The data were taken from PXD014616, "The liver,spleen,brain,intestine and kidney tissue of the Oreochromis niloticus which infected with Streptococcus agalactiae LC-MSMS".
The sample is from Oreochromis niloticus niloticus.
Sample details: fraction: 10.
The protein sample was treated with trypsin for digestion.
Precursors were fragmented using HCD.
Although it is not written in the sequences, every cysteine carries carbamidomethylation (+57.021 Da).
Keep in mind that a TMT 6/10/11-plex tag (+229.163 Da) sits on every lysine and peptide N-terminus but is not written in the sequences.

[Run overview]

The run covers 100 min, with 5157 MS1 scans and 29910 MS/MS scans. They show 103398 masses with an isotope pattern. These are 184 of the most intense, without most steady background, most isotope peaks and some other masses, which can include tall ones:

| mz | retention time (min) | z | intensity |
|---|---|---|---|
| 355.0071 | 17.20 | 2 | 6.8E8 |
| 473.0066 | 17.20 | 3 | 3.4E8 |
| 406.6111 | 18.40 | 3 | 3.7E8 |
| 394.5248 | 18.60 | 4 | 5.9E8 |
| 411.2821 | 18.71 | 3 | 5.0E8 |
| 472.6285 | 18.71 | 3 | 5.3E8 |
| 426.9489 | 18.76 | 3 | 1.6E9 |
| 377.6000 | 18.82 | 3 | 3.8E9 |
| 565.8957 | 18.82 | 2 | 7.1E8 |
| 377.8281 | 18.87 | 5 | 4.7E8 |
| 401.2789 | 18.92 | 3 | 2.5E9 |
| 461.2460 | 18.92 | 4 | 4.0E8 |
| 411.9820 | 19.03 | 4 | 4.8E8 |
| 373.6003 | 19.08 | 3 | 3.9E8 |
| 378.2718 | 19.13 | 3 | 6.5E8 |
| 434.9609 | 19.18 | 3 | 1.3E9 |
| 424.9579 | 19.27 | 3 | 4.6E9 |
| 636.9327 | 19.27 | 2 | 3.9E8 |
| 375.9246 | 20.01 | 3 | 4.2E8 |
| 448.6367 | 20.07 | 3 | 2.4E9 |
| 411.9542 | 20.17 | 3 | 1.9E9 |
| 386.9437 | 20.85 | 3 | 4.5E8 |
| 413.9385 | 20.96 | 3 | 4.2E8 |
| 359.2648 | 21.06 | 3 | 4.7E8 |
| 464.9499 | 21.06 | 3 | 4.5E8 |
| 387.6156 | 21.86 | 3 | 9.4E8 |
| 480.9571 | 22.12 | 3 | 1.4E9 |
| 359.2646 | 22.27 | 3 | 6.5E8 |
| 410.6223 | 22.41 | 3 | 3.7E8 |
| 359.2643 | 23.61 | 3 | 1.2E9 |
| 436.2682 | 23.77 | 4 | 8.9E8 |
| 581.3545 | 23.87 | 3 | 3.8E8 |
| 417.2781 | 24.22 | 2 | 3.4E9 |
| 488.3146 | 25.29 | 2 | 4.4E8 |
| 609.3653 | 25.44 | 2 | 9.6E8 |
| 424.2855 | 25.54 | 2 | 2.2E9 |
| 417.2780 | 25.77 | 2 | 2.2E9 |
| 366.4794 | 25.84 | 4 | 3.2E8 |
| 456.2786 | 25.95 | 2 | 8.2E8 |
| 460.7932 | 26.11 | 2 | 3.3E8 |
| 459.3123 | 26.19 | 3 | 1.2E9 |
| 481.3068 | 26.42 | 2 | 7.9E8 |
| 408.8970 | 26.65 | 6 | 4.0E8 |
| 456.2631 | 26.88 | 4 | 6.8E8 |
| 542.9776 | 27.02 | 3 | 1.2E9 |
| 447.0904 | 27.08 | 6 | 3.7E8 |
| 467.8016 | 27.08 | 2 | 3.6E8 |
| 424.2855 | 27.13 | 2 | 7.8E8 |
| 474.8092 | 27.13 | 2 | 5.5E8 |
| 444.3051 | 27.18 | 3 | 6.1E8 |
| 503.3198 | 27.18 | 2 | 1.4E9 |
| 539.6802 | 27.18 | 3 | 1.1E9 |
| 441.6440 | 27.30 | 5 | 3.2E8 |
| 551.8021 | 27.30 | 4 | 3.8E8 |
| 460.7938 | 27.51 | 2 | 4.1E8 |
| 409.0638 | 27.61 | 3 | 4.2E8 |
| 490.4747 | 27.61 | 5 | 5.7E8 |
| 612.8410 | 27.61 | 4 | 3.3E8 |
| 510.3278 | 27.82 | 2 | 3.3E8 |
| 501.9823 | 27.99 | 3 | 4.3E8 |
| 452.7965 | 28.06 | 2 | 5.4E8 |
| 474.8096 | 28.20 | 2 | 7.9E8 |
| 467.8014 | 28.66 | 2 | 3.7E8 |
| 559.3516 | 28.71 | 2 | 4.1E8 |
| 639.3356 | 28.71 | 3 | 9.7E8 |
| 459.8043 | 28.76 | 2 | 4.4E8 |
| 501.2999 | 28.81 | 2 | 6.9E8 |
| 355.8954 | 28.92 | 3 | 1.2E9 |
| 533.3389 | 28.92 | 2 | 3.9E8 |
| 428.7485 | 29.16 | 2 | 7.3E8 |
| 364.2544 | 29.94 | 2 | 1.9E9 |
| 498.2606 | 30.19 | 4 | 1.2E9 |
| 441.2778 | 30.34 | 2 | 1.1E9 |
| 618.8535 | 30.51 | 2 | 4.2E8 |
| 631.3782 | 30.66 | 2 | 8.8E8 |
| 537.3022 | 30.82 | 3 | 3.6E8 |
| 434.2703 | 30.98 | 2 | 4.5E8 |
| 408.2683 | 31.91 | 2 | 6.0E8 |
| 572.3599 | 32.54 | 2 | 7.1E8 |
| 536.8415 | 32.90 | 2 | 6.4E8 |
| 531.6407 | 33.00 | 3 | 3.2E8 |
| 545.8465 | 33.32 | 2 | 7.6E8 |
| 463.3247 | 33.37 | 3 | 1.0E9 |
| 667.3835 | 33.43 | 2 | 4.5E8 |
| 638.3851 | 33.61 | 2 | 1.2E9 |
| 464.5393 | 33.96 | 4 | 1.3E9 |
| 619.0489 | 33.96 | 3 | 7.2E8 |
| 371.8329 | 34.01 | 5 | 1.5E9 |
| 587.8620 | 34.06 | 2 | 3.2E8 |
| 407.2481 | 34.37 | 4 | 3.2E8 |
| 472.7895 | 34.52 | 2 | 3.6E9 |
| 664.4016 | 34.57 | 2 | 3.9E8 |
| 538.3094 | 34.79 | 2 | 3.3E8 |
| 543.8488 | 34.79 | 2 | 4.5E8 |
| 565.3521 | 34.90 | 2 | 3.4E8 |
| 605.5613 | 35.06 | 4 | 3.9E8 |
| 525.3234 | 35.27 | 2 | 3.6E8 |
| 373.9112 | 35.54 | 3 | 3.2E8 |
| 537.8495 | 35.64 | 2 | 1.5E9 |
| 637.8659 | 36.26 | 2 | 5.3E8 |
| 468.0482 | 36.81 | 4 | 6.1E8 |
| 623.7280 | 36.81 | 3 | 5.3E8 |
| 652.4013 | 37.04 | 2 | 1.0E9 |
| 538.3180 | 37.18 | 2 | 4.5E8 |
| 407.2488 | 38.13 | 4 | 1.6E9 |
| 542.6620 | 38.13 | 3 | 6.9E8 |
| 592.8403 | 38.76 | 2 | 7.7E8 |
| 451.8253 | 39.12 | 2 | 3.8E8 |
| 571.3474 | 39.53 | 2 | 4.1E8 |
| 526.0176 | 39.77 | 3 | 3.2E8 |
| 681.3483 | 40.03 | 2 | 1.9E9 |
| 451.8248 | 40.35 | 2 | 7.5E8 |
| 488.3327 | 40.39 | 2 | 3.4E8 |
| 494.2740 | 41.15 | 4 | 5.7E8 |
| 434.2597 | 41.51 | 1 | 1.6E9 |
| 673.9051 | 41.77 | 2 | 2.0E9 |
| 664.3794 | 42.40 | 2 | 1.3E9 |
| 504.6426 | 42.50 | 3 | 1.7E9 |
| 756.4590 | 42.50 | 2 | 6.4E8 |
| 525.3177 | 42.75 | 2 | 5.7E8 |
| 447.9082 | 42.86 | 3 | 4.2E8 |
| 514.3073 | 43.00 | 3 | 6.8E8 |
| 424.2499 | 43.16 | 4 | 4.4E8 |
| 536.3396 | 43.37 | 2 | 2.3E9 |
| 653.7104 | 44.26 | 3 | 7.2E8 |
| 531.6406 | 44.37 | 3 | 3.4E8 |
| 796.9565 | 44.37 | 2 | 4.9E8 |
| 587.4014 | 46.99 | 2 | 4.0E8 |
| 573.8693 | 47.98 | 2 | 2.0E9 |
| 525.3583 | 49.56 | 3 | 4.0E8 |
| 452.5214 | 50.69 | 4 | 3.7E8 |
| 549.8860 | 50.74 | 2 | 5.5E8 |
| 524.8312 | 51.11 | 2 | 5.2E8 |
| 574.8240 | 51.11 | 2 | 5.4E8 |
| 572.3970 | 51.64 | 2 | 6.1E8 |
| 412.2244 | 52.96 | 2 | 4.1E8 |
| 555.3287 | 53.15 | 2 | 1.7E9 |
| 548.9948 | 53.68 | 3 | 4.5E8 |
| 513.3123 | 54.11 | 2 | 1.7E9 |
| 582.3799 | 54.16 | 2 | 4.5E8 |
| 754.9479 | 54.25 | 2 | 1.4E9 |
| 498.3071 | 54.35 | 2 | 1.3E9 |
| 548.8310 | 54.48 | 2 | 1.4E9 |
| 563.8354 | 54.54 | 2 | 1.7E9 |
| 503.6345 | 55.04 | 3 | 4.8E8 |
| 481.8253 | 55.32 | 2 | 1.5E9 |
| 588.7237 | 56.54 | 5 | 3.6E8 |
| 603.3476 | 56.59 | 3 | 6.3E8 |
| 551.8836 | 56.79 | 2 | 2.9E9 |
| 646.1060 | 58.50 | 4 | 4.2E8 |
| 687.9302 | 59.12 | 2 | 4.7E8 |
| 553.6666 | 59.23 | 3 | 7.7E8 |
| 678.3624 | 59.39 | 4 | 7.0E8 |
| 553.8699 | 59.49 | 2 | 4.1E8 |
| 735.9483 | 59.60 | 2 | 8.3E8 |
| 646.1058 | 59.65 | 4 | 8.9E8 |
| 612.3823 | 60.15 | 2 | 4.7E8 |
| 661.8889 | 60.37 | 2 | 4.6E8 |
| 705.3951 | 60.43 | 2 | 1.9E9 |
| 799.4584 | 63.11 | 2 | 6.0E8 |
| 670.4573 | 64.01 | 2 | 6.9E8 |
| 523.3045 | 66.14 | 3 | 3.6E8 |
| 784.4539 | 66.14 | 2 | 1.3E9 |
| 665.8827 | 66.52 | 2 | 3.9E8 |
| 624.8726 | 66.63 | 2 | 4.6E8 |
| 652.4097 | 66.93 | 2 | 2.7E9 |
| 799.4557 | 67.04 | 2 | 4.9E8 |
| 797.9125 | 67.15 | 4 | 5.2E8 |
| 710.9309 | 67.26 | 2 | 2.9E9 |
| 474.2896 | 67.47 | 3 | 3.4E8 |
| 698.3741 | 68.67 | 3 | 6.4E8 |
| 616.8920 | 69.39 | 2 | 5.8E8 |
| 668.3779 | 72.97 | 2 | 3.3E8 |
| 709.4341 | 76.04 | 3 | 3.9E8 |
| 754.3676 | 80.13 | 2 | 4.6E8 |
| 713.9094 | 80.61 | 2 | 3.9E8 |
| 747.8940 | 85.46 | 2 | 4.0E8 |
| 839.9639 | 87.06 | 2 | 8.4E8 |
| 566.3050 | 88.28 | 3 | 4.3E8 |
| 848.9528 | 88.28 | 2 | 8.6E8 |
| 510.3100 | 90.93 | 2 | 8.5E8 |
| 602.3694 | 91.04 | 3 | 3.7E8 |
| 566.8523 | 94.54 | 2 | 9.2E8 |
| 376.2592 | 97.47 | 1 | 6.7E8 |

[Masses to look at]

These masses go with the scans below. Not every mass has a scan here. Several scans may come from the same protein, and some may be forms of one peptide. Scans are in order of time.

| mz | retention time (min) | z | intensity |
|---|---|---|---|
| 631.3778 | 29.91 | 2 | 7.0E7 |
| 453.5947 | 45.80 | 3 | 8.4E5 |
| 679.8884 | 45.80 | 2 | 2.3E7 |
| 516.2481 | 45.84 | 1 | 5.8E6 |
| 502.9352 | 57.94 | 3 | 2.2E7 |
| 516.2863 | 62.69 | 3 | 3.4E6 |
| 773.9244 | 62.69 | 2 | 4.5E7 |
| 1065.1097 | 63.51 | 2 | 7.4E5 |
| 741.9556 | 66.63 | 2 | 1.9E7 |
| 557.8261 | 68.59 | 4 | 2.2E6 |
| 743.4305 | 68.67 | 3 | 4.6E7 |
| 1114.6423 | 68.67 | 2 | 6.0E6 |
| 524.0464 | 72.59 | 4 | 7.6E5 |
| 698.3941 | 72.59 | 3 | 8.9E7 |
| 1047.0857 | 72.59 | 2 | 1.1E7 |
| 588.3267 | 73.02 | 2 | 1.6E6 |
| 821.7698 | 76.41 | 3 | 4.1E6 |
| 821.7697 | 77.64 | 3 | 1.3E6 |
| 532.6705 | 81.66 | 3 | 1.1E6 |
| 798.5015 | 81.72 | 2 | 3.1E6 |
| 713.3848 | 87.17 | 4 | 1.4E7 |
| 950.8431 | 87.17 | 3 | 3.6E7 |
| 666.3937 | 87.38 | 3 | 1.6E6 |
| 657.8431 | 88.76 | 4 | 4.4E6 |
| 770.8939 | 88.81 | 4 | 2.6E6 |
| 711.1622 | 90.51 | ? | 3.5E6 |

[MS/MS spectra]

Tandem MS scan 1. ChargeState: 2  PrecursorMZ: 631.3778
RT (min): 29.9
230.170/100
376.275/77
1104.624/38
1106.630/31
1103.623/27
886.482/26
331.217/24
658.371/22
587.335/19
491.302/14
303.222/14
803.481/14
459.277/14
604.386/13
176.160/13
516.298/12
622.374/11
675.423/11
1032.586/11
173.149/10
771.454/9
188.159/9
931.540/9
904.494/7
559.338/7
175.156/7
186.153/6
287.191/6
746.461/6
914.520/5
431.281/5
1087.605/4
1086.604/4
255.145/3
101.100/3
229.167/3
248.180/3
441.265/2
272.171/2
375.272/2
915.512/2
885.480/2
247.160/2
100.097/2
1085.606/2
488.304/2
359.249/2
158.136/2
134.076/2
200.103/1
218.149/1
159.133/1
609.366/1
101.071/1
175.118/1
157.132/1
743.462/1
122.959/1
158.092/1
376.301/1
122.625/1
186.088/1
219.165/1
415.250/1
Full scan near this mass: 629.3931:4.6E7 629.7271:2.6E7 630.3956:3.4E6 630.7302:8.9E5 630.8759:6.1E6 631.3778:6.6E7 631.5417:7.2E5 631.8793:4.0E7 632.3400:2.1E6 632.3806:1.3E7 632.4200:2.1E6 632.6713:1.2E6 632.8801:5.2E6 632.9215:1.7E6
Putative IDs: {"TQGAALDK": "near certain"}
Fragment ions: 230.170 is intact tag | 376.275 is y1+ | 886.482 is b7+ | 331.217 is b1+ | 658.371 is b5+ | 587.335 is b4+ | 491.302 is y2+ | 303.222 is a1+ | 803.481 is y6+ | 459.277 is b2+ | 604.386 is y3+ | 516.298 is b3+ | 622.374 is p-H2O++ | 675.423 is y4+ | 771.454 is b6+ | 931.540 is y7+ | 559.338 is a4+ | 746.461 is y5+ | 914.520 is y7-NH3+ | 431.281 is a2+ | 441.265 is b2-H2O+ | 488.304 is a3+ | 359.249 is y1-NH3+ | 200.103 is int GAA | 101.071 is Q immonium | 743.462 is a6+ | 158.092 is int QG-CO | 186.088 is int QG

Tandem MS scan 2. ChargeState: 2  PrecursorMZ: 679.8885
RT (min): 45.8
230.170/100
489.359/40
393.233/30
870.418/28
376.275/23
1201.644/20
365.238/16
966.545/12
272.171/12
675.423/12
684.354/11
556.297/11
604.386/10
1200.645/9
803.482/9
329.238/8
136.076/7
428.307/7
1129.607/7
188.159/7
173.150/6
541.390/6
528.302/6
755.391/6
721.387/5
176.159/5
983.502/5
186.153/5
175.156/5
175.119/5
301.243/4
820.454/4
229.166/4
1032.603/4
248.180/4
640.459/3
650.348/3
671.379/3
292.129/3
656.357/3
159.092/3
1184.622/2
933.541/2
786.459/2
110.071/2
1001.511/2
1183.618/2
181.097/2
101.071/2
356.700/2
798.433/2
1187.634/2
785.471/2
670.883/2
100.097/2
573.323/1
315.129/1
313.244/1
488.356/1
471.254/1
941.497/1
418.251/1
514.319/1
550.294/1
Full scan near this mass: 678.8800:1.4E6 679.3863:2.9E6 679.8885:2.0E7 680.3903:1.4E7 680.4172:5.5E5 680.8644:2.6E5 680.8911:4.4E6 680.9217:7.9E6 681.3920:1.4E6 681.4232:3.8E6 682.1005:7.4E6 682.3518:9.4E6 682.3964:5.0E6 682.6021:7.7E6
Putative IDs: {"YYQADLK": "near certain"}
Fragment ions: 230.170 is intact tag | 489.359 is y2+ | 393.233 is b1+ | 870.418 is b5+ | 376.275 is y1+ | 365.238 is a1+ | 966.545 is y6+ | 675.423 is y4+ | 684.354 is b3+ | 556.297 is b2+ | 604.386 is y3+ | 803.482 is y5+ | 136.076 is Y immonium | 528.302 is a2+ | 755.391 is b4+ | 983.502 is b6+ | 671.379 is p-NH3++ | 292.129 is int YQ | 656.357 is a3+ | 786.459 is y5-NH3+ | 101.071 is Q immonium | 785.471 is y5-H2O+ | 670.883 is p-H2O++ | 315.129 is int QAD

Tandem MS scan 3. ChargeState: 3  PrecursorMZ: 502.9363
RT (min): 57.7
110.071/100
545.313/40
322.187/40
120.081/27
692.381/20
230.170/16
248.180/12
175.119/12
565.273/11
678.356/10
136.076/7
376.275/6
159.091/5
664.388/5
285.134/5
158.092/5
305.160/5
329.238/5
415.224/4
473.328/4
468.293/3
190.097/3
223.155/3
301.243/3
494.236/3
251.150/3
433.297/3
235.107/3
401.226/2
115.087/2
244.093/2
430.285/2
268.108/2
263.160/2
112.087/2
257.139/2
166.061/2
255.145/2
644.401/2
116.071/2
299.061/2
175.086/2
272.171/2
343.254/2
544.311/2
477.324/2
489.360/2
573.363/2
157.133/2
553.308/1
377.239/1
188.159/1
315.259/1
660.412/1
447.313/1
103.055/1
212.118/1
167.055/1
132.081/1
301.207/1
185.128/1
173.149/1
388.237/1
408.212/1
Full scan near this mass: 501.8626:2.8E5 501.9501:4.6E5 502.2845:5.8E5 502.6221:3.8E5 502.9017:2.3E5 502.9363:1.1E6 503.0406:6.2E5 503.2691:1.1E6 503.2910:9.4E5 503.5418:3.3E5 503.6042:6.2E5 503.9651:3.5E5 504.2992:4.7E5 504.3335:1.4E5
Putative IDs: {"VTDFHLAGDFR": "near certain"}
Fragment ions: 110.071 is H immonium | 545.313 is b3+ | 322.187 is y2+ | 120.081 is F immonium | 692.381 is b4+ | 230.170 is intact tag | 175.119 is y1+ | 565.273 is y5+ | 678.356 is y6+ | 664.388 is a4+ | 285.134 is int FH | 158.092 is y1-NH3+ | 305.160 is y2-NH3+ | 329.238 is b1+ | 415.224 is b5++ | 223.155 is int HL-CO | 301.243 is a1+ | 494.236 is y4+ | 251.150 is int HL | 244.093 is int AGD | 430.285 is b2+ | 112.087 is R-NH3 immonium | 257.139 is int FH-CO | 157.133 is int LA-CO | 185.128 is int LA | 408.212 is y7++

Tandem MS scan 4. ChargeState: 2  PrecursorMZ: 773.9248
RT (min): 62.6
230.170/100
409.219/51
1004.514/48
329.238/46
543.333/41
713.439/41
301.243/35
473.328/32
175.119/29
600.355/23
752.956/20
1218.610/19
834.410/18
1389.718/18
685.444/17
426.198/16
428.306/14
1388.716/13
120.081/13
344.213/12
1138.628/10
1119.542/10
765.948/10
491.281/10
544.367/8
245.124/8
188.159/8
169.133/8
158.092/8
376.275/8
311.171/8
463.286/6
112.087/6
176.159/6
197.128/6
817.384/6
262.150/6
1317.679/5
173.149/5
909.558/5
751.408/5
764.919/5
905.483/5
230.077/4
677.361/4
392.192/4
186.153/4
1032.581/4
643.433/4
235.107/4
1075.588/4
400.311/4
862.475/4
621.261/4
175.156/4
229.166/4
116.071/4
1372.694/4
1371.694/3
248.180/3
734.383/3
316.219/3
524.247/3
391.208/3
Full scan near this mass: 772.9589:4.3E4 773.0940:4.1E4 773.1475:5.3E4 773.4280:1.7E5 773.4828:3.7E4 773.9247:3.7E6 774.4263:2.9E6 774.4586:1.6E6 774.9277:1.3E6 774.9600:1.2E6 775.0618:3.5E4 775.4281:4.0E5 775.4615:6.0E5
Putative IDs: {"VVDGLPVNDFSR": "near certain"}
Fragment ions: 230.170 is intact tag | 409.219 is y3+ | 1004.514 is y9+ | 329.238 is b1+ | 543.333 is b3+ | 713.439 is b5+ | 301.243 is a1+ | 175.119 is y1+ | 600.355 is b4+ | 1218.610 is y11+ | 834.410 is y7+ | 685.444 is a5+ | 426.198 is int PVND | 428.306 is b2+ | 120.081 is F immonium | 1138.628 is b9+ | 1119.542 is y10+ | 245.124 is y2-NH3+ | 169.133 is int PV-CO | 158.092 is y1-NH3+ | 311.171 is int PVN | 112.087 is R-NH3 immonium | 197.128 is int PV | 817.384 is y7-NH3+ | 262.150 is y2+ | 909.558 is b7+ | 764.919 is p-H2O++ | 230.077 is int ND | 392.192 is y3-NH3+ | 235.107 is int FS | 400.311 is a2+ | 621.261 is y5-NH3+ | 524.247 is y4+ | 391.208 is y3-H2O+

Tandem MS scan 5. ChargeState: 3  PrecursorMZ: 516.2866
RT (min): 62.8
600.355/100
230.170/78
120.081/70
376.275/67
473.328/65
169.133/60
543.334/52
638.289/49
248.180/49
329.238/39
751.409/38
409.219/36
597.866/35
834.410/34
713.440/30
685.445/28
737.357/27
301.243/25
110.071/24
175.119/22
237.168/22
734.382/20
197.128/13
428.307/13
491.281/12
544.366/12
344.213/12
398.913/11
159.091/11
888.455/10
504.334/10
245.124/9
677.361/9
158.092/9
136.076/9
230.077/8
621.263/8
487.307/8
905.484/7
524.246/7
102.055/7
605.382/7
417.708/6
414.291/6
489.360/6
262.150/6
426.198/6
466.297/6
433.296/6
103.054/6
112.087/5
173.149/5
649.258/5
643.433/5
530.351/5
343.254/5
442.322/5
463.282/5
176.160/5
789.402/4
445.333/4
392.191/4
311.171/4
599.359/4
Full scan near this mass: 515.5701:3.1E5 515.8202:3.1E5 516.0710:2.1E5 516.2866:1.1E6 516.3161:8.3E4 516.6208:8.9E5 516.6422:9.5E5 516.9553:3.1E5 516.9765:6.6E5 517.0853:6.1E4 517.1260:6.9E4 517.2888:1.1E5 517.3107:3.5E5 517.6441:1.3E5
Same neutral mass as scan 4, at another charge and at about the same time. Recurring here: scan 4's b3+, b4+, b5+, y1+, y2+, y3+, y4+ and y7+.
Putative IDs: {"VVDGLPVNDFSR": "near certain"}
Fragment ions: 600.355 is b4+ | 230.170 is intact tag | 120.081 is F immonium | 169.133 is int PV-CO | 543.334 is b3+ | 638.289 is y5+ | 329.238 is b1+ | 409.219 is y3+ | 834.410 is y7+ | 713.440 is b5+ | 685.445 is a5+ | 737.357 is y6+ | 301.243 is a1+ | 175.119 is y1+ | 197.128 is int PV | 428.307 is b2+ | 245.124 is y2-NH3+ | 158.092 is y1-NH3+ | 230.077 is int ND | 621.263 is y5-NH3+ | 524.246 is y4+ | 417.708 is y7++ | 262.150 is y2+ | 426.198 is int PVND | 112.087 is R-NH3 immonium | 392.191 is y3-NH3+ | 311.171 is int PVN

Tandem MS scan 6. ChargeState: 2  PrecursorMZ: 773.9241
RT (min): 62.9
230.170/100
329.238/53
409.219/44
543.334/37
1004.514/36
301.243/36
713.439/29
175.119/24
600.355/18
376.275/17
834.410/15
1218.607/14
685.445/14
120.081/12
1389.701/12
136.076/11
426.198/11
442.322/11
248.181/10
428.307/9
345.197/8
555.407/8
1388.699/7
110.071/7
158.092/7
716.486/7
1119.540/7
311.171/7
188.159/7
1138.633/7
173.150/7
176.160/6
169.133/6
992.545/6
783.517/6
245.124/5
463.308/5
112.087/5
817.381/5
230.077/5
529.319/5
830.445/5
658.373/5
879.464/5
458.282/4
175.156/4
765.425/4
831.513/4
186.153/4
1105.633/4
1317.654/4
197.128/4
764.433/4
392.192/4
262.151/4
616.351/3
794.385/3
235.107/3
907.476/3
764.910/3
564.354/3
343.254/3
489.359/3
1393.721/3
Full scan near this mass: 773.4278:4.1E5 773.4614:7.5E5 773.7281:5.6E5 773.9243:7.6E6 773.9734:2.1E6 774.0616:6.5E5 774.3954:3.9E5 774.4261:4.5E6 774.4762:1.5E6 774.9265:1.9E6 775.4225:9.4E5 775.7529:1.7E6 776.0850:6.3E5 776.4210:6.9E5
The same precursor as scan 4 and at about the same time. Recurring here: scan 4's b9+, y1+, y2+, y3+, y7+, y9+, y10+ and y11+.
Putative IDs: {"VVDGLPVNDFSR": "near certain"}
Fragment ions: 230.170 is intact tag | 329.238 is b1+ | 409.219 is y3+ | 543.334 is b3+ | 1004.514 is y9+ | 301.243 is a1+ | 713.439 is b5+ | 175.119 is y1+ | 600.355 is b4+ | 834.410 is y7+ | 1218.607 is y11+ | 685.445 is a5+ | 120.081 is F immonium | 426.198 is int PVND | 428.307 is b2+ | 158.092 is y1-NH3+ | 1119.540 is y10+ | 311.171 is int PVN | 1138.633 is b9+ | 169.133 is int PV-CO | 245.124 is y2-NH3+ | 112.087 is R-NH3 immonium | 817.381 is y7-NH3+ | 230.077 is int ND | 197.128 is int PV | 392.192 is y3-NH3+ | 262.151 is y2+ | 235.107 is int FS

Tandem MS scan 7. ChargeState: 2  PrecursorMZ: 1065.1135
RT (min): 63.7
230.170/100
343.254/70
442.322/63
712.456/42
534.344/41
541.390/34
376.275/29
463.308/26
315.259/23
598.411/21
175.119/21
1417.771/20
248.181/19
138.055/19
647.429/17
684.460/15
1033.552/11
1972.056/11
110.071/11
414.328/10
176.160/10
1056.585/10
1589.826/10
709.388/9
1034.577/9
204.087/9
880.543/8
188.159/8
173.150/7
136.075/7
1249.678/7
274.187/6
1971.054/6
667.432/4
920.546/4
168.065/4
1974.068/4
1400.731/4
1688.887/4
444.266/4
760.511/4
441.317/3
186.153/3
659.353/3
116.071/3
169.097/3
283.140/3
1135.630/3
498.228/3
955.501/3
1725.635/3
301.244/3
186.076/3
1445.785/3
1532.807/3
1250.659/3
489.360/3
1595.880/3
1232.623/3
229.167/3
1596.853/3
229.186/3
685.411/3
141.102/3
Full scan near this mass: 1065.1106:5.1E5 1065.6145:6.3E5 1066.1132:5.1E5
Putative IDs: {"LVVGNPANTNCLIASK": "near certain"}
Fragment ions: 230.170 is intact tag | 343.254 is b1+ | 442.322 is b2+ | 712.456 is b5+ | 534.344 is y3+ | 541.390 is b3+ | 376.275 is y1+ | 463.308 is y2+ | 315.259 is a1+ | 598.411 is b4+ | 1417.771 is y11+ | 647.429 is y4+ | 684.460 is a5+ | 414.328 is a2+ | 709.388 is y11++ | 1034.577 is y7+ | 880.543 is b7+ | 1249.678 is y9+ | 920.546 is y6+ | 1400.731 is y11-NH3+ | 760.511 is y5+ | 169.097 is int PA | 283.140 is int NPA | 1135.630 is y8+ | 498.228 is int PANTN | 1595.880 is b13+ | 141.102 is int PA-CO

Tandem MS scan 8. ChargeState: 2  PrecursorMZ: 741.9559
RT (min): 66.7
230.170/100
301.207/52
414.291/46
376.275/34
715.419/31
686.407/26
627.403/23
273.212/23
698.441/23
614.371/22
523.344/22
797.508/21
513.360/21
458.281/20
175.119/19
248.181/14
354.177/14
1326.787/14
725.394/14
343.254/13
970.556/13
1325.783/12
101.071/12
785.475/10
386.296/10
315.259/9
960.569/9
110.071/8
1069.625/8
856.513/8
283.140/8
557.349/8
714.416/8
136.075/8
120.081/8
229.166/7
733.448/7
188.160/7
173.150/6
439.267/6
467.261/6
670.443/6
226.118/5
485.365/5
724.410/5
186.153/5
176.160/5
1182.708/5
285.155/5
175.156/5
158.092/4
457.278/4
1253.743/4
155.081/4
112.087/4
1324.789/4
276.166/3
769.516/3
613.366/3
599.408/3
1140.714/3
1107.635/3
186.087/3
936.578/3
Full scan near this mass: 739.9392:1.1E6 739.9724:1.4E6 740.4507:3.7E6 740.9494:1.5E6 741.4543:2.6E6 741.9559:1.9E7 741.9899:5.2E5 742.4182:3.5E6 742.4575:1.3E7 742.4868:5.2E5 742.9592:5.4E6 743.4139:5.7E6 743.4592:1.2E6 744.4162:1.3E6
Putative IDs: {"ALVNAVYFK": "near certain"}
Fragment ions: 230.170 is intact tag | 301.207 is b1+ | 414.291 is b2+ | 376.275 is y1+ | 686.407 is y3+ | 627.403 is b4+ | 273.212 is a1+ | 698.441 is b5+ | 523.344 is y2+ | 797.508 is b6+ | 513.360 is b3+ | 970.556 is y6+ | 785.475 is y4+ | 386.296 is a2+ | 960.569 is b7+ | 1069.625 is y7+ | 856.513 is y5+ | 136.075 is Y immonium | 120.081 is F immonium | 733.448 is p-NH3++ | 670.443 is a5+ | 485.365 is a3+ | 1182.708 is y8+ | 285.155 is int VNA | 158.092 is int NA-CO | 769.516 is a6+ | 599.408 is a4+ | 1107.635 is b8+ | 186.087 is int NA

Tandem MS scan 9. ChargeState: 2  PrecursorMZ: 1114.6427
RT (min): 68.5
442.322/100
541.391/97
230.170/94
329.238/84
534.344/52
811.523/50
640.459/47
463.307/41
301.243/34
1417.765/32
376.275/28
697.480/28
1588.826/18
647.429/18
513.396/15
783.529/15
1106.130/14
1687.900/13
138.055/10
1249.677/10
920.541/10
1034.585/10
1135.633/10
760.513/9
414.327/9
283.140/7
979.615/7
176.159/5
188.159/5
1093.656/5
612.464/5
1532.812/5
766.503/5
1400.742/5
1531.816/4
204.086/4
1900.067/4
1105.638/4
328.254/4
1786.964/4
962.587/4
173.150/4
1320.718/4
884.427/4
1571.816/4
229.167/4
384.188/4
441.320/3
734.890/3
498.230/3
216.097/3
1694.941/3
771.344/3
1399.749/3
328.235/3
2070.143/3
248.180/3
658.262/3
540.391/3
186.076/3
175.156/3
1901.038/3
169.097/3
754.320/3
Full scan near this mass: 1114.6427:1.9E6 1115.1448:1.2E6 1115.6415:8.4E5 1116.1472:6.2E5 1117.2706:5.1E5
Against scan 7, the neutral mass is about 99.06 Da heavier. Recurring here: scan 7's y3+, y4+, y5+, y6+, y7+, y8+, y9+ and y11+. Shifted by that mass: that scan's b1+ to 442.322 (b2+ here), b2+ to 541.391 (b3+ here), b3+ to 640.459 (b4+ here), b4+ to 697.480 (b5+ here), b5+ to 811.523 (b6+ here).
Putative IDs: {"VLVVGNPANTNCLIASK": "near certain"}
Fragment ions: 442.322 is b2+ | 541.391 is b3+ | 230.170 is intact tag | 329.238 is b1+ | 534.344 is y3+ | 811.523 is b6+ | 640.459 is b4+ | 463.307 is y2+ | 301.243 is a1+ | 1417.765 is y11+ | 376.275 is y1+ | 697.480 is b5+ | 1588.826 is y13+ | 647.429 is y4+ | 513.396 is a3+ | 783.529 is a6+ | 1106.130 is p-NH3++ | 1687.900 is y14+ | 1249.677 is y9+ | 920.541 is y6+ | 1034.585 is y7+ | 1135.633 is y8+ | 760.513 is y5+ | 414.327 is a2+ | 283.140 is int NPA | 979.615 is b8+ | 1093.656 is b9+ | 612.464 is a4+ | 1532.812 is y12+ M+1 | 1400.742 is y11-NH3+ | 1531.816 is y12+ | 1900.067 is y16+ | 1105.638 is p-H2O++ | 1786.964 is y15+ | 962.587 is b8-NH3+ | 1320.718 is y10+ | 1571.816 is y13-NH3+ | 384.188 is int PANT | 498.230 is int PANTN | 216.097 is int NT | 1694.941 is b14+ | 1399.749 is y11-H2O+ | 658.262 is int PANTNC | 169.097 is int PA

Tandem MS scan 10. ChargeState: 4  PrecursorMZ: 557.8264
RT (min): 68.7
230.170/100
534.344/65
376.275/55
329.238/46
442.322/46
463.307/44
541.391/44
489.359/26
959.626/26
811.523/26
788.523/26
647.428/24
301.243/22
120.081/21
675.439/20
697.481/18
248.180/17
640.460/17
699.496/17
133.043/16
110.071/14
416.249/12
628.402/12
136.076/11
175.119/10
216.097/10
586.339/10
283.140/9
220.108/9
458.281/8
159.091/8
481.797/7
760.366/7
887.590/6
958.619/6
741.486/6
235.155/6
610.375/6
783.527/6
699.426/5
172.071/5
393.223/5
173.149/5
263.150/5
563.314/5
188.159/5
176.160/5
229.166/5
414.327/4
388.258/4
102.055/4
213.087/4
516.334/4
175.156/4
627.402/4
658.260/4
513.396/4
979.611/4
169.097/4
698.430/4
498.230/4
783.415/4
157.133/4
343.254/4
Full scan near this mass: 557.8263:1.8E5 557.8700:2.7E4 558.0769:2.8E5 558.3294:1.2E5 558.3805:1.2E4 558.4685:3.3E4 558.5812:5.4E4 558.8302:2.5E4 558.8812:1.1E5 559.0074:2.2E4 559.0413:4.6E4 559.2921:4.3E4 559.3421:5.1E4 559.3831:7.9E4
The same neutral mass as scan 9, in a different charge state and at about the same time. The peaks in common include that scan's b4+, b5+, b6+, b8+, y1+, y2+, y3+ and y4+.
Putative IDs: {"VLVVGNPANTNCLIASK": "near certain"}
Fragment ions: 230.170 is intact tag | 534.344 is y3+ | 376.275 is y1+ | 329.238 is b1+ | 442.322 is b2+ | 463.307 is y2+ | 541.391 is b3+ | 811.523 is b6+ | 647.428 is y4+ | 301.243 is a1+ | 697.481 is b5+ | 640.460 is b4+ | 133.043 is C(cam) immonium | 216.097 is int NT | 283.140 is int NPA | 783.527 is a6+ | 172.071 is int GN | 414.327 is a2+ | 516.334 is y3-H2O+ | 658.260 is int PANTNC | 513.396 is a3+ | 979.611 is b8+ | 169.097 is int PA | 498.230 is int PANTN

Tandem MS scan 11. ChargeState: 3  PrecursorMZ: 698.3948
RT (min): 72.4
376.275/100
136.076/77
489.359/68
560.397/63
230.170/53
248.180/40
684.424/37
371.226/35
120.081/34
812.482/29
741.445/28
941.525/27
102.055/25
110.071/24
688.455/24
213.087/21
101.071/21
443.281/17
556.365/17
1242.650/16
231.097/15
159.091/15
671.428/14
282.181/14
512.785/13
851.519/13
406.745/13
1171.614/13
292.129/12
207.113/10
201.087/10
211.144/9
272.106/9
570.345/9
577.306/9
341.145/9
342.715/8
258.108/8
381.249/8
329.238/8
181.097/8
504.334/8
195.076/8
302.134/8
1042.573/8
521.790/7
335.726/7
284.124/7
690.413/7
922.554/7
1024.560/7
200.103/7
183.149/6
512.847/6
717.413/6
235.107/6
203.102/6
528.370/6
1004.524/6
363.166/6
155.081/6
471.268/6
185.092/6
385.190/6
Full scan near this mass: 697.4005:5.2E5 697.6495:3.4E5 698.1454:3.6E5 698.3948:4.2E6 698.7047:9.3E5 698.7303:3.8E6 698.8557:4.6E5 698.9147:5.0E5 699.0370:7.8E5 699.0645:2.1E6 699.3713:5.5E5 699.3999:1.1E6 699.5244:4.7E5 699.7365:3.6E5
Putative IDs: {"VNLQGAETEAYQAIK": "near certain"}
Fragment ions: 376.275 is y1+ | 136.076 is Y immonium | 489.359 is y2+ | 560.397 is y3+ | 230.170 is intact tag | 684.424 is b4+ | 812.482 is b6+ | 741.445 is b5+ | 941.525 is b7+ | 102.055 is E immonium | 688.455 is y4+ | 213.087 is int ET-H2O | 101.071 is Q immonium | 443.281 is b2+ | 556.365 is b3+ | 1242.650 is b10+ | 231.097 is int ET | 671.428 is y4-NH3+ | 851.519 is y5+ | 1171.614 is b9+ | 292.129 is int YQ | 207.113 is int AY-CO | 201.087 is int AE | 258.108 is int GAE | 329.238 is b1+ | 302.134 is int AET | 1042.573 is b8+ | 284.124 is int AET-H2O | 922.554 is y6+ | 1024.560 is b8-H2O+ | 200.103 is int QA | 235.107 is int AY | 203.102 is int ET-CO | 528.370 is a3+ | 363.166 is int AYQ

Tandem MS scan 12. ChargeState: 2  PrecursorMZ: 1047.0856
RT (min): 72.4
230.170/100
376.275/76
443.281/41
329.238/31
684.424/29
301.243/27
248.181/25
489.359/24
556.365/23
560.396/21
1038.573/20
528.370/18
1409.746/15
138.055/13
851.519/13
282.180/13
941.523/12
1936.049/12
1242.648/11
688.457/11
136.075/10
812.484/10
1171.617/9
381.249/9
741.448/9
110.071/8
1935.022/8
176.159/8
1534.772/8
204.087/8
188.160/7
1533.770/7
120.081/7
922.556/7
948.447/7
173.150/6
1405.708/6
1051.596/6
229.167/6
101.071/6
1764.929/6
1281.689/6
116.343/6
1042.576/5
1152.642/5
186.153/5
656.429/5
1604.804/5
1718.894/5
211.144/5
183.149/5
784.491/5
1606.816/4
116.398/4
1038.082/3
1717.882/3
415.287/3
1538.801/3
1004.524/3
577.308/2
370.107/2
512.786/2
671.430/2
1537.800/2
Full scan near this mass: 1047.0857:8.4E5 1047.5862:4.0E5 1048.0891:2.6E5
Same neutral mass as scan 11, at another charge and at about the same time. Shared peaks include scan 11's b9+, b10+, y1+, y2+, y3+, y4+, y5+ and y6+.
Putative IDs: {"VNLQGAETEAYQAIK": "near certain"}
Fragment ions: 230.170 is intact tag | 376.275 is y1+ | 443.281 is b2+ | 329.238 is b1+ | 684.424 is b4+ | 301.243 is a1+ | 489.359 is y2+ | 556.365 is b3+ | 560.396 is y3+ | 1038.573 is p-NH3++ | 528.370 is a3+ | 1409.746 is y11+ | 851.519 is y5+ | 941.523 is b7+ | 1242.648 is b10+ | 688.457 is y4+ | 136.075 is Y immonium | 812.484 is b6+ | 1171.617 is b9+ | 741.448 is b5+ | 1534.772 is b12+ M+1 | 1533.770 is b12+ | 922.556 is y6+ | 1405.708 is b11+ | 1051.596 is y7+ | 101.071 is Q immonium | 1764.929 is y14+ | 1281.689 is y9+ | 1042.576 is b8+ | 1152.642 is y8+ | 656.429 is a4+ | 1604.804 is b13+ | 1718.894 is b14+ M+1 | 784.491 is a6+ | 1038.082 is p-H2O++ | 1717.882 is b14+ | 415.287 is a2+ | 1538.801 is y12+ M+1 | 671.430 is y4-NH3+ | 1537.800 is y12+

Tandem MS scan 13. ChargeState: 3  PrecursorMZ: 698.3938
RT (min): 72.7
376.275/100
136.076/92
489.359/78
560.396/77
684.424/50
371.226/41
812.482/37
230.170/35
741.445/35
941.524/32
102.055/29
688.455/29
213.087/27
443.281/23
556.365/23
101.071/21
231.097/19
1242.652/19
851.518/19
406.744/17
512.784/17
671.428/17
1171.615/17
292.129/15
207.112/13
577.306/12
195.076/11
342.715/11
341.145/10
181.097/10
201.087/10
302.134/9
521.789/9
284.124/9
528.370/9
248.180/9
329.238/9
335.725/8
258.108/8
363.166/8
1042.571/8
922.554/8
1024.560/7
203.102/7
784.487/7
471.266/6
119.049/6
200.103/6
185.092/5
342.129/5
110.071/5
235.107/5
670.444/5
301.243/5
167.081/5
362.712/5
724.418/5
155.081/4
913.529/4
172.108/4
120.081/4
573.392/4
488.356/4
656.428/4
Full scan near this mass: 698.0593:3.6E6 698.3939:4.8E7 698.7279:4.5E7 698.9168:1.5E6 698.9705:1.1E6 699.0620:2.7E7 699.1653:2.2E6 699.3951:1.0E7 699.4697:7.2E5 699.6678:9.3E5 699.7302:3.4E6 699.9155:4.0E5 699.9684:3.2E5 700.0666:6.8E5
The same neutral mass as scan 12, in a different charge state and at about the same time. Recurring here: that scan's b9+, b10+, y1+, y2+, y3+, y4+, y5+ and y6+.
Putative IDs: {"VNLQGAETEAYQAIK": "near certain"}
Fragment ions: 376.275 is y1+ | 136.076 is Y immonium | 489.359 is y2+ | 560.396 is y3+ | 684.424 is b4+ | 812.482 is b6+ | 230.170 is intact tag | 741.445 is b5+ | 941.524 is b7+ | 102.055 is E immonium | 688.455 is y4+ | 213.087 is int ET-H2O | 443.281 is b2+ | 556.365 is b3+ | 101.071 is Q immonium | 231.097 is int ET | 1242.652 is b10+ | 851.518 is y5+ | 671.428 is y4-NH3+ | 1171.615 is b9+ | 292.129 is int YQ | 207.112 is int AY-CO | 201.087 is int AE | 302.134 is int AET | 284.124 is int AET-H2O | 528.370 is a3+ | 329.238 is b1+ | 258.108 is int GAE | 363.166 is int AYQ | 1042.571 is b8+ | 922.554 is y6+ | 1024.560 is b8-H2O+ | 203.102 is int ET-CO | 784.487 is a6+ | 200.103 is int QA | 235.107 is int AY | 670.444 is y4-H2O+ | 301.243 is a1+ | 724.418 is b5-NH3+ | 913.529 is a7+ | 172.108 is int QA-CO | 656.428 is a4+

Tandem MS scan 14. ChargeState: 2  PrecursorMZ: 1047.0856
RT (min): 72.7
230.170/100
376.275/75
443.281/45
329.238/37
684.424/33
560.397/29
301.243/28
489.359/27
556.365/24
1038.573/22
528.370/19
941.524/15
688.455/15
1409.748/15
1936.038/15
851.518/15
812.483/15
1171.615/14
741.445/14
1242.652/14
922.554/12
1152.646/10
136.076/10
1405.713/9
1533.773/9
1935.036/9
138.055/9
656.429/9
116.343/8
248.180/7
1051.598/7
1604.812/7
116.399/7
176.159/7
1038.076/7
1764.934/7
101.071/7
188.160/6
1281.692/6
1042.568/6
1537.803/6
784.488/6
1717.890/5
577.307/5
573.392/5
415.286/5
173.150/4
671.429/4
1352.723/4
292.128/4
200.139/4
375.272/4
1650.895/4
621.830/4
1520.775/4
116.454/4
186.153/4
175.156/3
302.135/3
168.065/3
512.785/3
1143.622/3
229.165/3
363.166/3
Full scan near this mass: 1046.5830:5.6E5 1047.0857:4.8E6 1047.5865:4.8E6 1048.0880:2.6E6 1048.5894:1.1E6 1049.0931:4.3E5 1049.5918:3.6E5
Same precursor as scan 12 and at about the same time. Shared peaks include scan 12's y5+, y6+, y7+, y8+, y9+, y11+, y12+ and y14+.
Putative IDs: {"VNLQGAETEAYQAIK": "near certain"}
Fragment ions: 230.170 is intact tag | 376.275 is y1+ | 443.281 is b2+ | 329.238 is b1+ | 684.424 is b4+ | 560.397 is y3+ | 301.243 is a1+ | 489.359 is y2+ | 556.365 is b3+ | 1038.573 is p-NH3++ | 528.370 is a3+ | 941.524 is b7+ | 688.455 is y4+ | 1409.748 is y11+ | 851.518 is y5+ | 812.483 is b6+ | 1171.615 is b9+ | 741.445 is b5+ | 1242.652 is b10+ | 922.554 is y6+ | 1152.646 is y8+ | 136.076 is Y immonium | 1405.713 is b11+ | 1533.773 is b12+ | 656.429 is a4+ | 1051.598 is y7+ | 1604.812 is b13+ | 1038.076 is p-H2O++ | 1764.934 is y14+ | 101.071 is Q immonium | 1281.692 is y9+ | 1042.568 is b8+ | 1537.803 is y12+ | 784.488 is a6+ | 1717.890 is b14+ | 415.286 is a2+ | 671.429 is y4-NH3+ | 1352.723 is y10+ | 292.128 is int YQ | 1650.895 is y13+ | 1520.775 is y12-NH3+ | 302.135 is int AET | 1143.622 is a9+ | 363.166 is int AYQ

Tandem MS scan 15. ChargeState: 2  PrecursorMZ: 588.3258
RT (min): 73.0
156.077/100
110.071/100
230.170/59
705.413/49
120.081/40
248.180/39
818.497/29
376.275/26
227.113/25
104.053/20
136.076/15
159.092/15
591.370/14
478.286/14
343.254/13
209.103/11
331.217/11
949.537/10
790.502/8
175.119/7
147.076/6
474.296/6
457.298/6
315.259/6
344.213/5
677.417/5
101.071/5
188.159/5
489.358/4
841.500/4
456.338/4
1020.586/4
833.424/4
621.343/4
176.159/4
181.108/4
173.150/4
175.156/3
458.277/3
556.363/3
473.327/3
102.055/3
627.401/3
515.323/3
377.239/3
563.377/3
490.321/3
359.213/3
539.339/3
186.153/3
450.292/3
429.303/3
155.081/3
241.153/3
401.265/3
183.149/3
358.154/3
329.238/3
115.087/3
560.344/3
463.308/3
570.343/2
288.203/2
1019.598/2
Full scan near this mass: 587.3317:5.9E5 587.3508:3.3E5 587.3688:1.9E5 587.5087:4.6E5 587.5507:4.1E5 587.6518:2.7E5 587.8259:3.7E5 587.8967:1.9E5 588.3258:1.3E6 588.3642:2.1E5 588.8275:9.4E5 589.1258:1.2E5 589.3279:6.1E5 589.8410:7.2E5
Putative IDs: {"TFLNLMAH": "near certain"}
Fragment ions: 156.077 is y1+ | 110.071 is H immonium | 230.170 is intact tag | 705.413 is b4+ | 120.081 is F immonium | 818.497 is b5+ | 227.113 is y2+ | 104.053 is M immonium | 591.370 is b3+ | 478.286 is b2+ | 209.103 is y2-H2O+ | 331.217 is b1+ | 949.537 is b6+ | 790.502 is a5+ | 677.417 is a4+ | 563.377 is a3+ | 450.292 is a2+ | 358.154 is y3+

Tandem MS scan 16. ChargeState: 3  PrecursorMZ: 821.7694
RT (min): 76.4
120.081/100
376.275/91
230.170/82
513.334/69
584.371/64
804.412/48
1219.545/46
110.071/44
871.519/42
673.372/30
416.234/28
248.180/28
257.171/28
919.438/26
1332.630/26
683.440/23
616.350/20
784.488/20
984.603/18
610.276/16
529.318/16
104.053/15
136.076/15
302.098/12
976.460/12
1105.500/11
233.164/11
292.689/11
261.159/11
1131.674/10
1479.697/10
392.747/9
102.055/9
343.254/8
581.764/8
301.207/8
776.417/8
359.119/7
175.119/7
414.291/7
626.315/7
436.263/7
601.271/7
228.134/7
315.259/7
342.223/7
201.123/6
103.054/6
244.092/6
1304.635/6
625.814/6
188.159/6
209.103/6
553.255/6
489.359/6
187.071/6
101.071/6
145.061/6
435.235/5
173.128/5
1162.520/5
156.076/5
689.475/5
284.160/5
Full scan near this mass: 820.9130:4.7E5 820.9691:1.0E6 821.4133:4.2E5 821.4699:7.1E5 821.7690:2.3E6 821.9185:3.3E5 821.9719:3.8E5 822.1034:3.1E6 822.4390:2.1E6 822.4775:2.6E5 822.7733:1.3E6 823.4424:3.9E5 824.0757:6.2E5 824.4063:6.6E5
Putative IDs: {"ADLSGMN[Deamidated]GEGGLFLSTVAHK": "near certain"}
Fragment ions: 120.081 is F immonium | 376.275 is y1+ | 230.170 is intact tag | 513.334 is y2+ | 584.371 is y3+ | 804.412 is b6+ | 1219.545 is b11+ | 110.071 is H immonium | 871.519 is y6+ | 673.372 is b5+ | 416.234 is b2+ | 257.171 is y2++ | 919.438 is b7+ | 1332.630 is b12+ | 683.440 is y4+ | 616.350 is b4+ | 784.488 is y5+ | 984.603 is y7+ | 529.318 is b3+ | 104.053 is M immonium | 302.098 is int N[Deamidated]GE | 976.460 is b8+ | 1105.500 is b9+ | 233.164 is int LF-CO | 292.689 is y3++ | 261.159 is int LF | 1131.674 is y8+ | 1479.697 is b13+ | 392.747 is y5++ | 102.055 is E immonium | 301.207 is b1+ | 776.417 is a6+ | 359.119 is int N[Deamidated]GEG | 436.263 is y6++ | 228.134 is int GGL | 342.223 is y4++ | 201.123 is int LS | 244.092 is int GEG | 1304.635 is a12+ | 209.103 is int AH | 187.071 is int GE | 145.061 is int SG | 173.128 is int LS-CO | 1162.520 is b10+

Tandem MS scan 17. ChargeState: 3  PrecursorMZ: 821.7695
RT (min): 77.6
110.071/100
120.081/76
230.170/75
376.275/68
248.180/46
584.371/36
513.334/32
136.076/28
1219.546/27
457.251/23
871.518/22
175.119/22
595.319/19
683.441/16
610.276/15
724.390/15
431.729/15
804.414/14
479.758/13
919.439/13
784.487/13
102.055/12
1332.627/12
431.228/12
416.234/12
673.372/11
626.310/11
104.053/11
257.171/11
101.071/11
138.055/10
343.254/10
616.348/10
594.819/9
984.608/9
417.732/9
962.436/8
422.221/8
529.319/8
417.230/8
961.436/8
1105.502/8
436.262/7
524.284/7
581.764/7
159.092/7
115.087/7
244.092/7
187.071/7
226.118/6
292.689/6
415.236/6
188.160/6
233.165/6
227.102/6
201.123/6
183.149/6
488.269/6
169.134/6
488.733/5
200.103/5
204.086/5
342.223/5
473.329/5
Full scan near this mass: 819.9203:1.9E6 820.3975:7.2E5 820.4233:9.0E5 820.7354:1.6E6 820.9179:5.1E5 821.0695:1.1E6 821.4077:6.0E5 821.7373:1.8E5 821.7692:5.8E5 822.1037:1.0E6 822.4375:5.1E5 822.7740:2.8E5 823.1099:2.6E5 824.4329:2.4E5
The same precursor as scan 16. Shared peaks include that scan's y3+, y3++, y4+, y4++, y5+, y6+, y6++ and y7+.
Putative IDs: {"ADLSGMN[Deamidated]GEGGLFLSTVAHK": "near certain"}
Fragment ions: 110.071 is H immonium | 120.081 is F immonium | 230.170 is intact tag | 376.275 is y1+ | 584.371 is y3+ | 513.334 is y2+ | 1219.546 is b11+ | 871.518 is y6+ | 683.441 is y4+ | 804.414 is b6+ | 919.439 is b7+ | 784.487 is y5+ | 102.055 is E immonium | 1332.627 is b12+ | 416.234 is b2+ | 673.372 is b5+ | 104.053 is M immonium | 257.171 is y2++ | 616.348 is b4+ | 984.608 is y7+ | 529.319 is b3+ | 1105.502 is b9+ | 436.262 is y6++ | 244.092 is int GEG | 187.071 is int GE | 292.689 is y3++ | 201.123 is int LS | 342.223 is y4++

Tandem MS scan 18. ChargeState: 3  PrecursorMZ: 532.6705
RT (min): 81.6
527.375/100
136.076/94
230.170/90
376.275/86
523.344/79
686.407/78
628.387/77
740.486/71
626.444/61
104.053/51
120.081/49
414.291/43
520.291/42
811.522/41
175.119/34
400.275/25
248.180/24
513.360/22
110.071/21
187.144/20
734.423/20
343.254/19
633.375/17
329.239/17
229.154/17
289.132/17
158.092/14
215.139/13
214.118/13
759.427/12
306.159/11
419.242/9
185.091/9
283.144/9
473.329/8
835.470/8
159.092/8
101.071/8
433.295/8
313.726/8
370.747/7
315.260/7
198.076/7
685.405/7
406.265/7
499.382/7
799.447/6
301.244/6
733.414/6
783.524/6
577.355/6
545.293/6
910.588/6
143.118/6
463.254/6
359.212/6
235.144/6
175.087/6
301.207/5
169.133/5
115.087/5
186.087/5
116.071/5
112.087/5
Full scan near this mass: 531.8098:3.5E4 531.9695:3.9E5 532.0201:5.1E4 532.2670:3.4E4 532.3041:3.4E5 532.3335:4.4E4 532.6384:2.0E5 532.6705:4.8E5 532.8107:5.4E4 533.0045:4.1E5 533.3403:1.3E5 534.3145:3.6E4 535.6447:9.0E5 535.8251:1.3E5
Against scan 8, this peptide measures about 113.09 Da heavier. Shared peaks include scan 8's y1+, y2+ and y3+. Moved by the same mass: that scan's b1+ to 414.291 (b2+ here), b2+ to 527.375 (b3+ here), b3+ to 626.444 (b4+ here), b4+ to 740.486 (b5+ here), b5+ to 811.522 (b6+ here).
Putative IDs: {"LALVNAVYFK": "near certain"}
Fragment ions: 527.375 is b3+ | 136.076 is Y immonium | 230.170 is intact tag | 376.275 is y1+ | 523.344 is y2+ | 686.407 is y3+ | 740.486 is b5+ | 626.444 is b4+ | 120.081 is F immonium | 414.291 is b2+ | 811.522 is b6+ | 343.254 is b1+ | 158.092 is int NA-CO | 214.118 is int VN | 315.260 is a1+ | 499.382 is a3+ | 783.524 is a6+ | 910.588 is b7+ | 186.087 is int NA

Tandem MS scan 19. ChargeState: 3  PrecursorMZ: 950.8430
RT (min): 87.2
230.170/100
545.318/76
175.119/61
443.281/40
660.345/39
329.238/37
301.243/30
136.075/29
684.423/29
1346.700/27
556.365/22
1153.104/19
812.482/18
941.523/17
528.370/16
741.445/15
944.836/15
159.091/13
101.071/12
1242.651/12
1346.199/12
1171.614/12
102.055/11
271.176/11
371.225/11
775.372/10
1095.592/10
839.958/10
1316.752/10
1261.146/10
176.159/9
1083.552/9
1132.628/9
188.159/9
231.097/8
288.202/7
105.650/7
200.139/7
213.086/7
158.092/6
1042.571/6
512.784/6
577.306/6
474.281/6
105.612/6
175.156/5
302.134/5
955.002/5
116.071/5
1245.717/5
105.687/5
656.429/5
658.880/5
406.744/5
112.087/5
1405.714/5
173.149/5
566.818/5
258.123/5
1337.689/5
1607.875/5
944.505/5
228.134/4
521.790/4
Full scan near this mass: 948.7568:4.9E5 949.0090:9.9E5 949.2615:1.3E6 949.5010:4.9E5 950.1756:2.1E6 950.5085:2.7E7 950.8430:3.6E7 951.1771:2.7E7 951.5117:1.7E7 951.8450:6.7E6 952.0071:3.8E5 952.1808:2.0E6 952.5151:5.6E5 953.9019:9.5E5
Putative IDs: {"VNLQGAETEAYQAIKDDAWLR via the M+1 peak": "near certain"}
Fragment ions: 230.170 is intact tag | 545.318 is y4+ | 175.119 is y1+ | 443.281 is b2+ | 660.345 is y5+ | 329.238 is b1+ | 301.243 is a1+ | 136.075 is Y immonium | 684.423 is b4+ | 556.365 is b3+ | 1153.104 is b17++ | 812.482 is b6+ | 941.523 is b7+ | 528.370 is a3+ | 741.445 is b5+ | 944.836 is p-NH3+++ | 159.091 is W immonium | 101.071 is Q immonium | 1242.651 is b10+ | 1171.614 is b9+ | 102.055 is E immonium | 271.176 is y2-NH3+ | 775.372 is y6+ | 1095.592 is b16++ | 839.958 is y12++ | 1316.752 is y9+ | 1261.146 is y20++ | 1083.552 is y17++ | 1132.628 is y7+ | 231.097 is int ET | 288.202 is y2+ | 200.139 is int NL-CO | 213.086 is int ET-H2O | 158.092 is y1-NH3+ | 1042.571 is b8+ | 474.281 is y3+ | 302.134 is int AET | 955.002 is y14++ | 1245.717 is y8+ | 656.429 is a4+ | 658.880 is y9++ | 112.087 is R-NH3 immonium | 1405.714 is b11+ | 566.818 is y7++ | 258.123 is int AW | 1607.875 is y11+ | 944.505 is p-H2O+++ | 228.134 is int NL

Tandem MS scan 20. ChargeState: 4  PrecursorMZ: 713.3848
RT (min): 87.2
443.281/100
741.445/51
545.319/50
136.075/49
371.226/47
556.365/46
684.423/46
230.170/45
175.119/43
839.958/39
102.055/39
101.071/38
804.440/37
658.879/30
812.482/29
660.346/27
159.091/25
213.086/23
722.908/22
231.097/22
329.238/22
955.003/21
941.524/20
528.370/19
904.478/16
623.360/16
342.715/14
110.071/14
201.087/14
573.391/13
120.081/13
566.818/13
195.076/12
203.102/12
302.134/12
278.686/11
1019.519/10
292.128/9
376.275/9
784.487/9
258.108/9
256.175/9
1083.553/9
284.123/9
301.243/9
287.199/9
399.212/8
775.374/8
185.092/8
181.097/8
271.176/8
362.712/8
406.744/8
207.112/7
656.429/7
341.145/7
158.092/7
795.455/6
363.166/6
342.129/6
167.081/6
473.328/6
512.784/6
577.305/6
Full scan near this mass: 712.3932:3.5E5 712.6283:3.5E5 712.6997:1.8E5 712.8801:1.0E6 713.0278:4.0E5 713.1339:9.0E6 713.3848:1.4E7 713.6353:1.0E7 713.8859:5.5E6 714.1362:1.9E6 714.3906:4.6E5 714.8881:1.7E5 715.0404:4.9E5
Putative IDs: {"VNLQGAETEAYQAIKDDAWLR via the M+1 peak": "near certain"}
Fragment ions: 443.281 is b2+ | 741.445 is b5+ | 545.319 is y4+ | 136.075 is Y immonium | 556.365 is b3+ | 684.423 is b4+ | 230.170 is intact tag | 175.119 is y1+ | 839.958 is y12++ | 102.055 is E immonium | 101.071 is Q immonium | 804.440 is y11++ | 658.879 is y9++ | 812.482 is b6+ | 660.346 is y5+ | 159.091 is W immonium | 213.086 is int ET-H2O | 722.908 is y10++ | 231.097 is int ET | 329.238 is b1+ | 955.003 is y14++ | 941.524 is b7+ | 528.370 is a3+ | 904.478 is y13++ | 623.360 is y8++ | 201.087 is int AE | 566.818 is y7++ | 203.102 is int ET-CO | 302.134 is int AET | 1019.519 is y15++ | 292.128 is int YQ | 784.487 is a6+ | 258.108 is int GAE | 1083.553 is y17++ | 284.123 is int AET-H2O | 301.243 is a1+ | 775.374 is y6+ | 271.176 is y2-NH3+ | 656.429 is a4+ | 158.092 is y1-NH3+ | 795.455 is b6-NH3+ | 363.166 is int AYQ

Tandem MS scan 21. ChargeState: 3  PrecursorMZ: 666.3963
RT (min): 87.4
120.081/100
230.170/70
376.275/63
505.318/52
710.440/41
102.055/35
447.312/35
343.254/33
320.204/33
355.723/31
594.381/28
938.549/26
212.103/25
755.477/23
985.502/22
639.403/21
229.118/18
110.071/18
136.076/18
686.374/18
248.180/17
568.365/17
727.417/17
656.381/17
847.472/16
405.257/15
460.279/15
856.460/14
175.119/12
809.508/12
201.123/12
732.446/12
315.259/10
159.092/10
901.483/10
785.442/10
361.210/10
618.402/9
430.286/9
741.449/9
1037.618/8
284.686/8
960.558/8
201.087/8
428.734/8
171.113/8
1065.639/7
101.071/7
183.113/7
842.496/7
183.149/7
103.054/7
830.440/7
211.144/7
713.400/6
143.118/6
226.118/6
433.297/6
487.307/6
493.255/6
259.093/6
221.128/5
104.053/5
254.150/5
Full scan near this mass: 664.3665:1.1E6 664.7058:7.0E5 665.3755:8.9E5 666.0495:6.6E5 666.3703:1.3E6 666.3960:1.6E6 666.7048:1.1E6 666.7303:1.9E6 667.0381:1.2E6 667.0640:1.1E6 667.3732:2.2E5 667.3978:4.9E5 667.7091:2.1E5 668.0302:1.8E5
Putative IDs: {"IPQAAVEVIDNIEK": "near certain"}
Fragment ions: 230.170 is intact tag | 376.275 is y1+ | 505.318 is y2+ | 710.440 is b5+ | 102.055 is E immonium | 343.254 is b1+ | 938.549 is b7+ | 639.403 is b4+ | 568.365 is b3+ | 847.472 is y5+ | 809.508 is b6+ | 732.446 is y4+ | 315.259 is a1+ | 618.402 is y3+ | 1037.618 is b8+ | 960.558 is y6+ | 101.071 is Q immonium | 830.440 is y5-NH3+ | 487.307 is y2-H2O+

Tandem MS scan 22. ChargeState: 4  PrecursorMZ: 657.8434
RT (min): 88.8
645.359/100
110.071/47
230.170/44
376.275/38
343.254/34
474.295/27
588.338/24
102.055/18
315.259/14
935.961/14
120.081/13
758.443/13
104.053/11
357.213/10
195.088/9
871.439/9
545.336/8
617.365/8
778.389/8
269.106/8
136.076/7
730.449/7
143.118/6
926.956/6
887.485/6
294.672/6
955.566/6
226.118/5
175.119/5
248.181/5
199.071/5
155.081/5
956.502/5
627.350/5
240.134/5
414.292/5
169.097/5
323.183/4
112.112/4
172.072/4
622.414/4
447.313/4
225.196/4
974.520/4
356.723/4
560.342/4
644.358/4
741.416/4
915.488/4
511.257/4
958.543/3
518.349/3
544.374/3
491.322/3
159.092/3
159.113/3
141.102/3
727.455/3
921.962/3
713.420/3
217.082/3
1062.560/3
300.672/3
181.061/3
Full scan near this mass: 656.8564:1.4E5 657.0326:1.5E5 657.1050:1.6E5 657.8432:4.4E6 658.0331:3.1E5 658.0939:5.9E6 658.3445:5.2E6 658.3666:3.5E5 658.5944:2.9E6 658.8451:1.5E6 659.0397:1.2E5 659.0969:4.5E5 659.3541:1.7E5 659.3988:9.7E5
Putative IDs: no peptide assigned

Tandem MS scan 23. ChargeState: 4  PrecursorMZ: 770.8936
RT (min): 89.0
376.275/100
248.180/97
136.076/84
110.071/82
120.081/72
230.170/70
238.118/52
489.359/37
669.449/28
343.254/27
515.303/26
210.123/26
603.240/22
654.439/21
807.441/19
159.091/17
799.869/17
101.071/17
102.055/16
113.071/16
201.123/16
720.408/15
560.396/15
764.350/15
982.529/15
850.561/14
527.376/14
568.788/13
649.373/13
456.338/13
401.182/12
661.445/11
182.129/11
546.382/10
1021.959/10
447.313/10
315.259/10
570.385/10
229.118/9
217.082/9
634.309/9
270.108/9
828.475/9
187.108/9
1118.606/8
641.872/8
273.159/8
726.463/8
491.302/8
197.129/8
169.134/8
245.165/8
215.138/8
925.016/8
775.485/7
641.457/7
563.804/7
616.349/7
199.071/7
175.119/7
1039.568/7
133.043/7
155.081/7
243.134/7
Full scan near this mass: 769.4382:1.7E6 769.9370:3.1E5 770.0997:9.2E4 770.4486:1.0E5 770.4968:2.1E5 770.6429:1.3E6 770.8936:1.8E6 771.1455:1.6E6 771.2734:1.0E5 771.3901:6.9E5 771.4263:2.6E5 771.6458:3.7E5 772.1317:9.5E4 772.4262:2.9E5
Putative IDs: {"VADPWGGSHMMEALTDDVYNTALK via the M+1 peak": "very likely"}
Fragment ions: 376.275 is y1+ | 136.076 is Y immonium | 110.071 is H immonium | 230.170 is intact tag | 489.359 is y2+ | 515.303 is b3+ | 159.091 is W immonium | 799.869 is b13++ | 102.055 is E immonium | 560.396 is y3+ | 764.350 is b12++ | 568.788 is b9++ | 661.445 is y4+ | 1021.959 is b17++ | 634.309 is b10++ | 775.485 is y5+

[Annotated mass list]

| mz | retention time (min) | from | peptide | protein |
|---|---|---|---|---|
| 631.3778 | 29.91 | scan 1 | TQGAALDK | MDH1 |
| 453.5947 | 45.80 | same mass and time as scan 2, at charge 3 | YYQADLK | Leukocyte elastase inhibitor (A0A669C3N6) |
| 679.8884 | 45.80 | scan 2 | YYQADLK | Leukocyte elastase inhibitor (A0A669C3N6) |
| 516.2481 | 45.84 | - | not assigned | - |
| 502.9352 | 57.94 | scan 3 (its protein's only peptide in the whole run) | VTDFHLAGDFR | PLBD1 (rests on one peptide) |
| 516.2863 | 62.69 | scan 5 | VVDGLPVNDFSR | MDH1 |
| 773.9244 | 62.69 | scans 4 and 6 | VVDGLPVNDFSR | MDH1 |
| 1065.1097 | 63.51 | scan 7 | LVVGNPANTNCLIASK | MDH1 |
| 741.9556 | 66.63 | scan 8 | ALVNAVYFK | Leukocyte elastase inhibitor (A0A669C3N6) |
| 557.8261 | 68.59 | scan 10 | VLVVGNPANTNCLIASK | MDH1 |
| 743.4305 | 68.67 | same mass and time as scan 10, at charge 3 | VLVVGNPANTNCLIASK | MDH1 |
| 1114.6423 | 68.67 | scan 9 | VLVVGNPANTNCLIASK | MDH1 |
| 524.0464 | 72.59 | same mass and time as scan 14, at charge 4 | VNLQGAETEAYQAIK | MDH1 |
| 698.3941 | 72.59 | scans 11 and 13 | VNLQGAETEAYQAIK | MDH1 |
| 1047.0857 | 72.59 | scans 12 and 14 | VNLQGAETEAYQAIK | MDH1 |
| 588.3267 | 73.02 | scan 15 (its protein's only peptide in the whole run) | TFLNLMAH | ATP6V1H (rests on one peptide) |
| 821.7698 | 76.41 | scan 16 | ADLSGMN[Deamidated]GEGGLFLSTVAHK | Leukocyte elastase inhibitor (A0A669C3N6) |
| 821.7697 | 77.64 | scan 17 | ADLSGMN[Deamidated]GEGGLFLSTVAHK | Leukocyte elastase inhibitor (A0A669C3N6) |
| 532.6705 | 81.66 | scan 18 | LALVNAVYFK | Leukocyte elastase inhibitor (A0A669C3N6) |
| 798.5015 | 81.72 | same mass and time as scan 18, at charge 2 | LALVNAVYFK | Leukocyte elastase inhibitor (A0A669C3N6) |
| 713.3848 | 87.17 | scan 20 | VNLQGAETEAYQAIKDDAWLR via the M+1 peak | MDH1 |
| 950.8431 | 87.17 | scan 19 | VNLQGAETEAYQAIKDDAWLR via the M+1 peak | MDH1 |
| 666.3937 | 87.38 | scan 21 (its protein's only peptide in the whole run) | IPQAAVEVIDNIEK | MMUT (rests on one peptide) |
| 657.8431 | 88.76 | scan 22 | not assigned | - |
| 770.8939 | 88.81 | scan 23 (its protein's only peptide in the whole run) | VADPWGGSHMMEALTDDVYNTALK via the M+1 peak | MMUT (rests on one peptide) |
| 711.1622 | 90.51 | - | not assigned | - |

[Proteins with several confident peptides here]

- Scans 1, 4, 5, 6, 7, 9, 10, 11, 12, 13, 14, 19 and 20: 6 peptides of Malate dehydrogenase (MDH1, I3KGB1). These scans cover residues 112-119, 127-143, 201-221 and 300-311 of its 334 residues.
- Scans 2, 8, 16, 17 and 18: 4 peptides of Leukocyte elastase inhibitor (LOC112841673, A0A669C3N6). These scans cover residues 165-171, 213-222 and 357-376 of its 435 residues.
- Scans 21 and 23: 2 peptides of Methylmalonyl-CoA mutase, mitochondrial (MMUT, I3IXF3). These scans cover residues 469-492 and 776-789 of its 798 residues.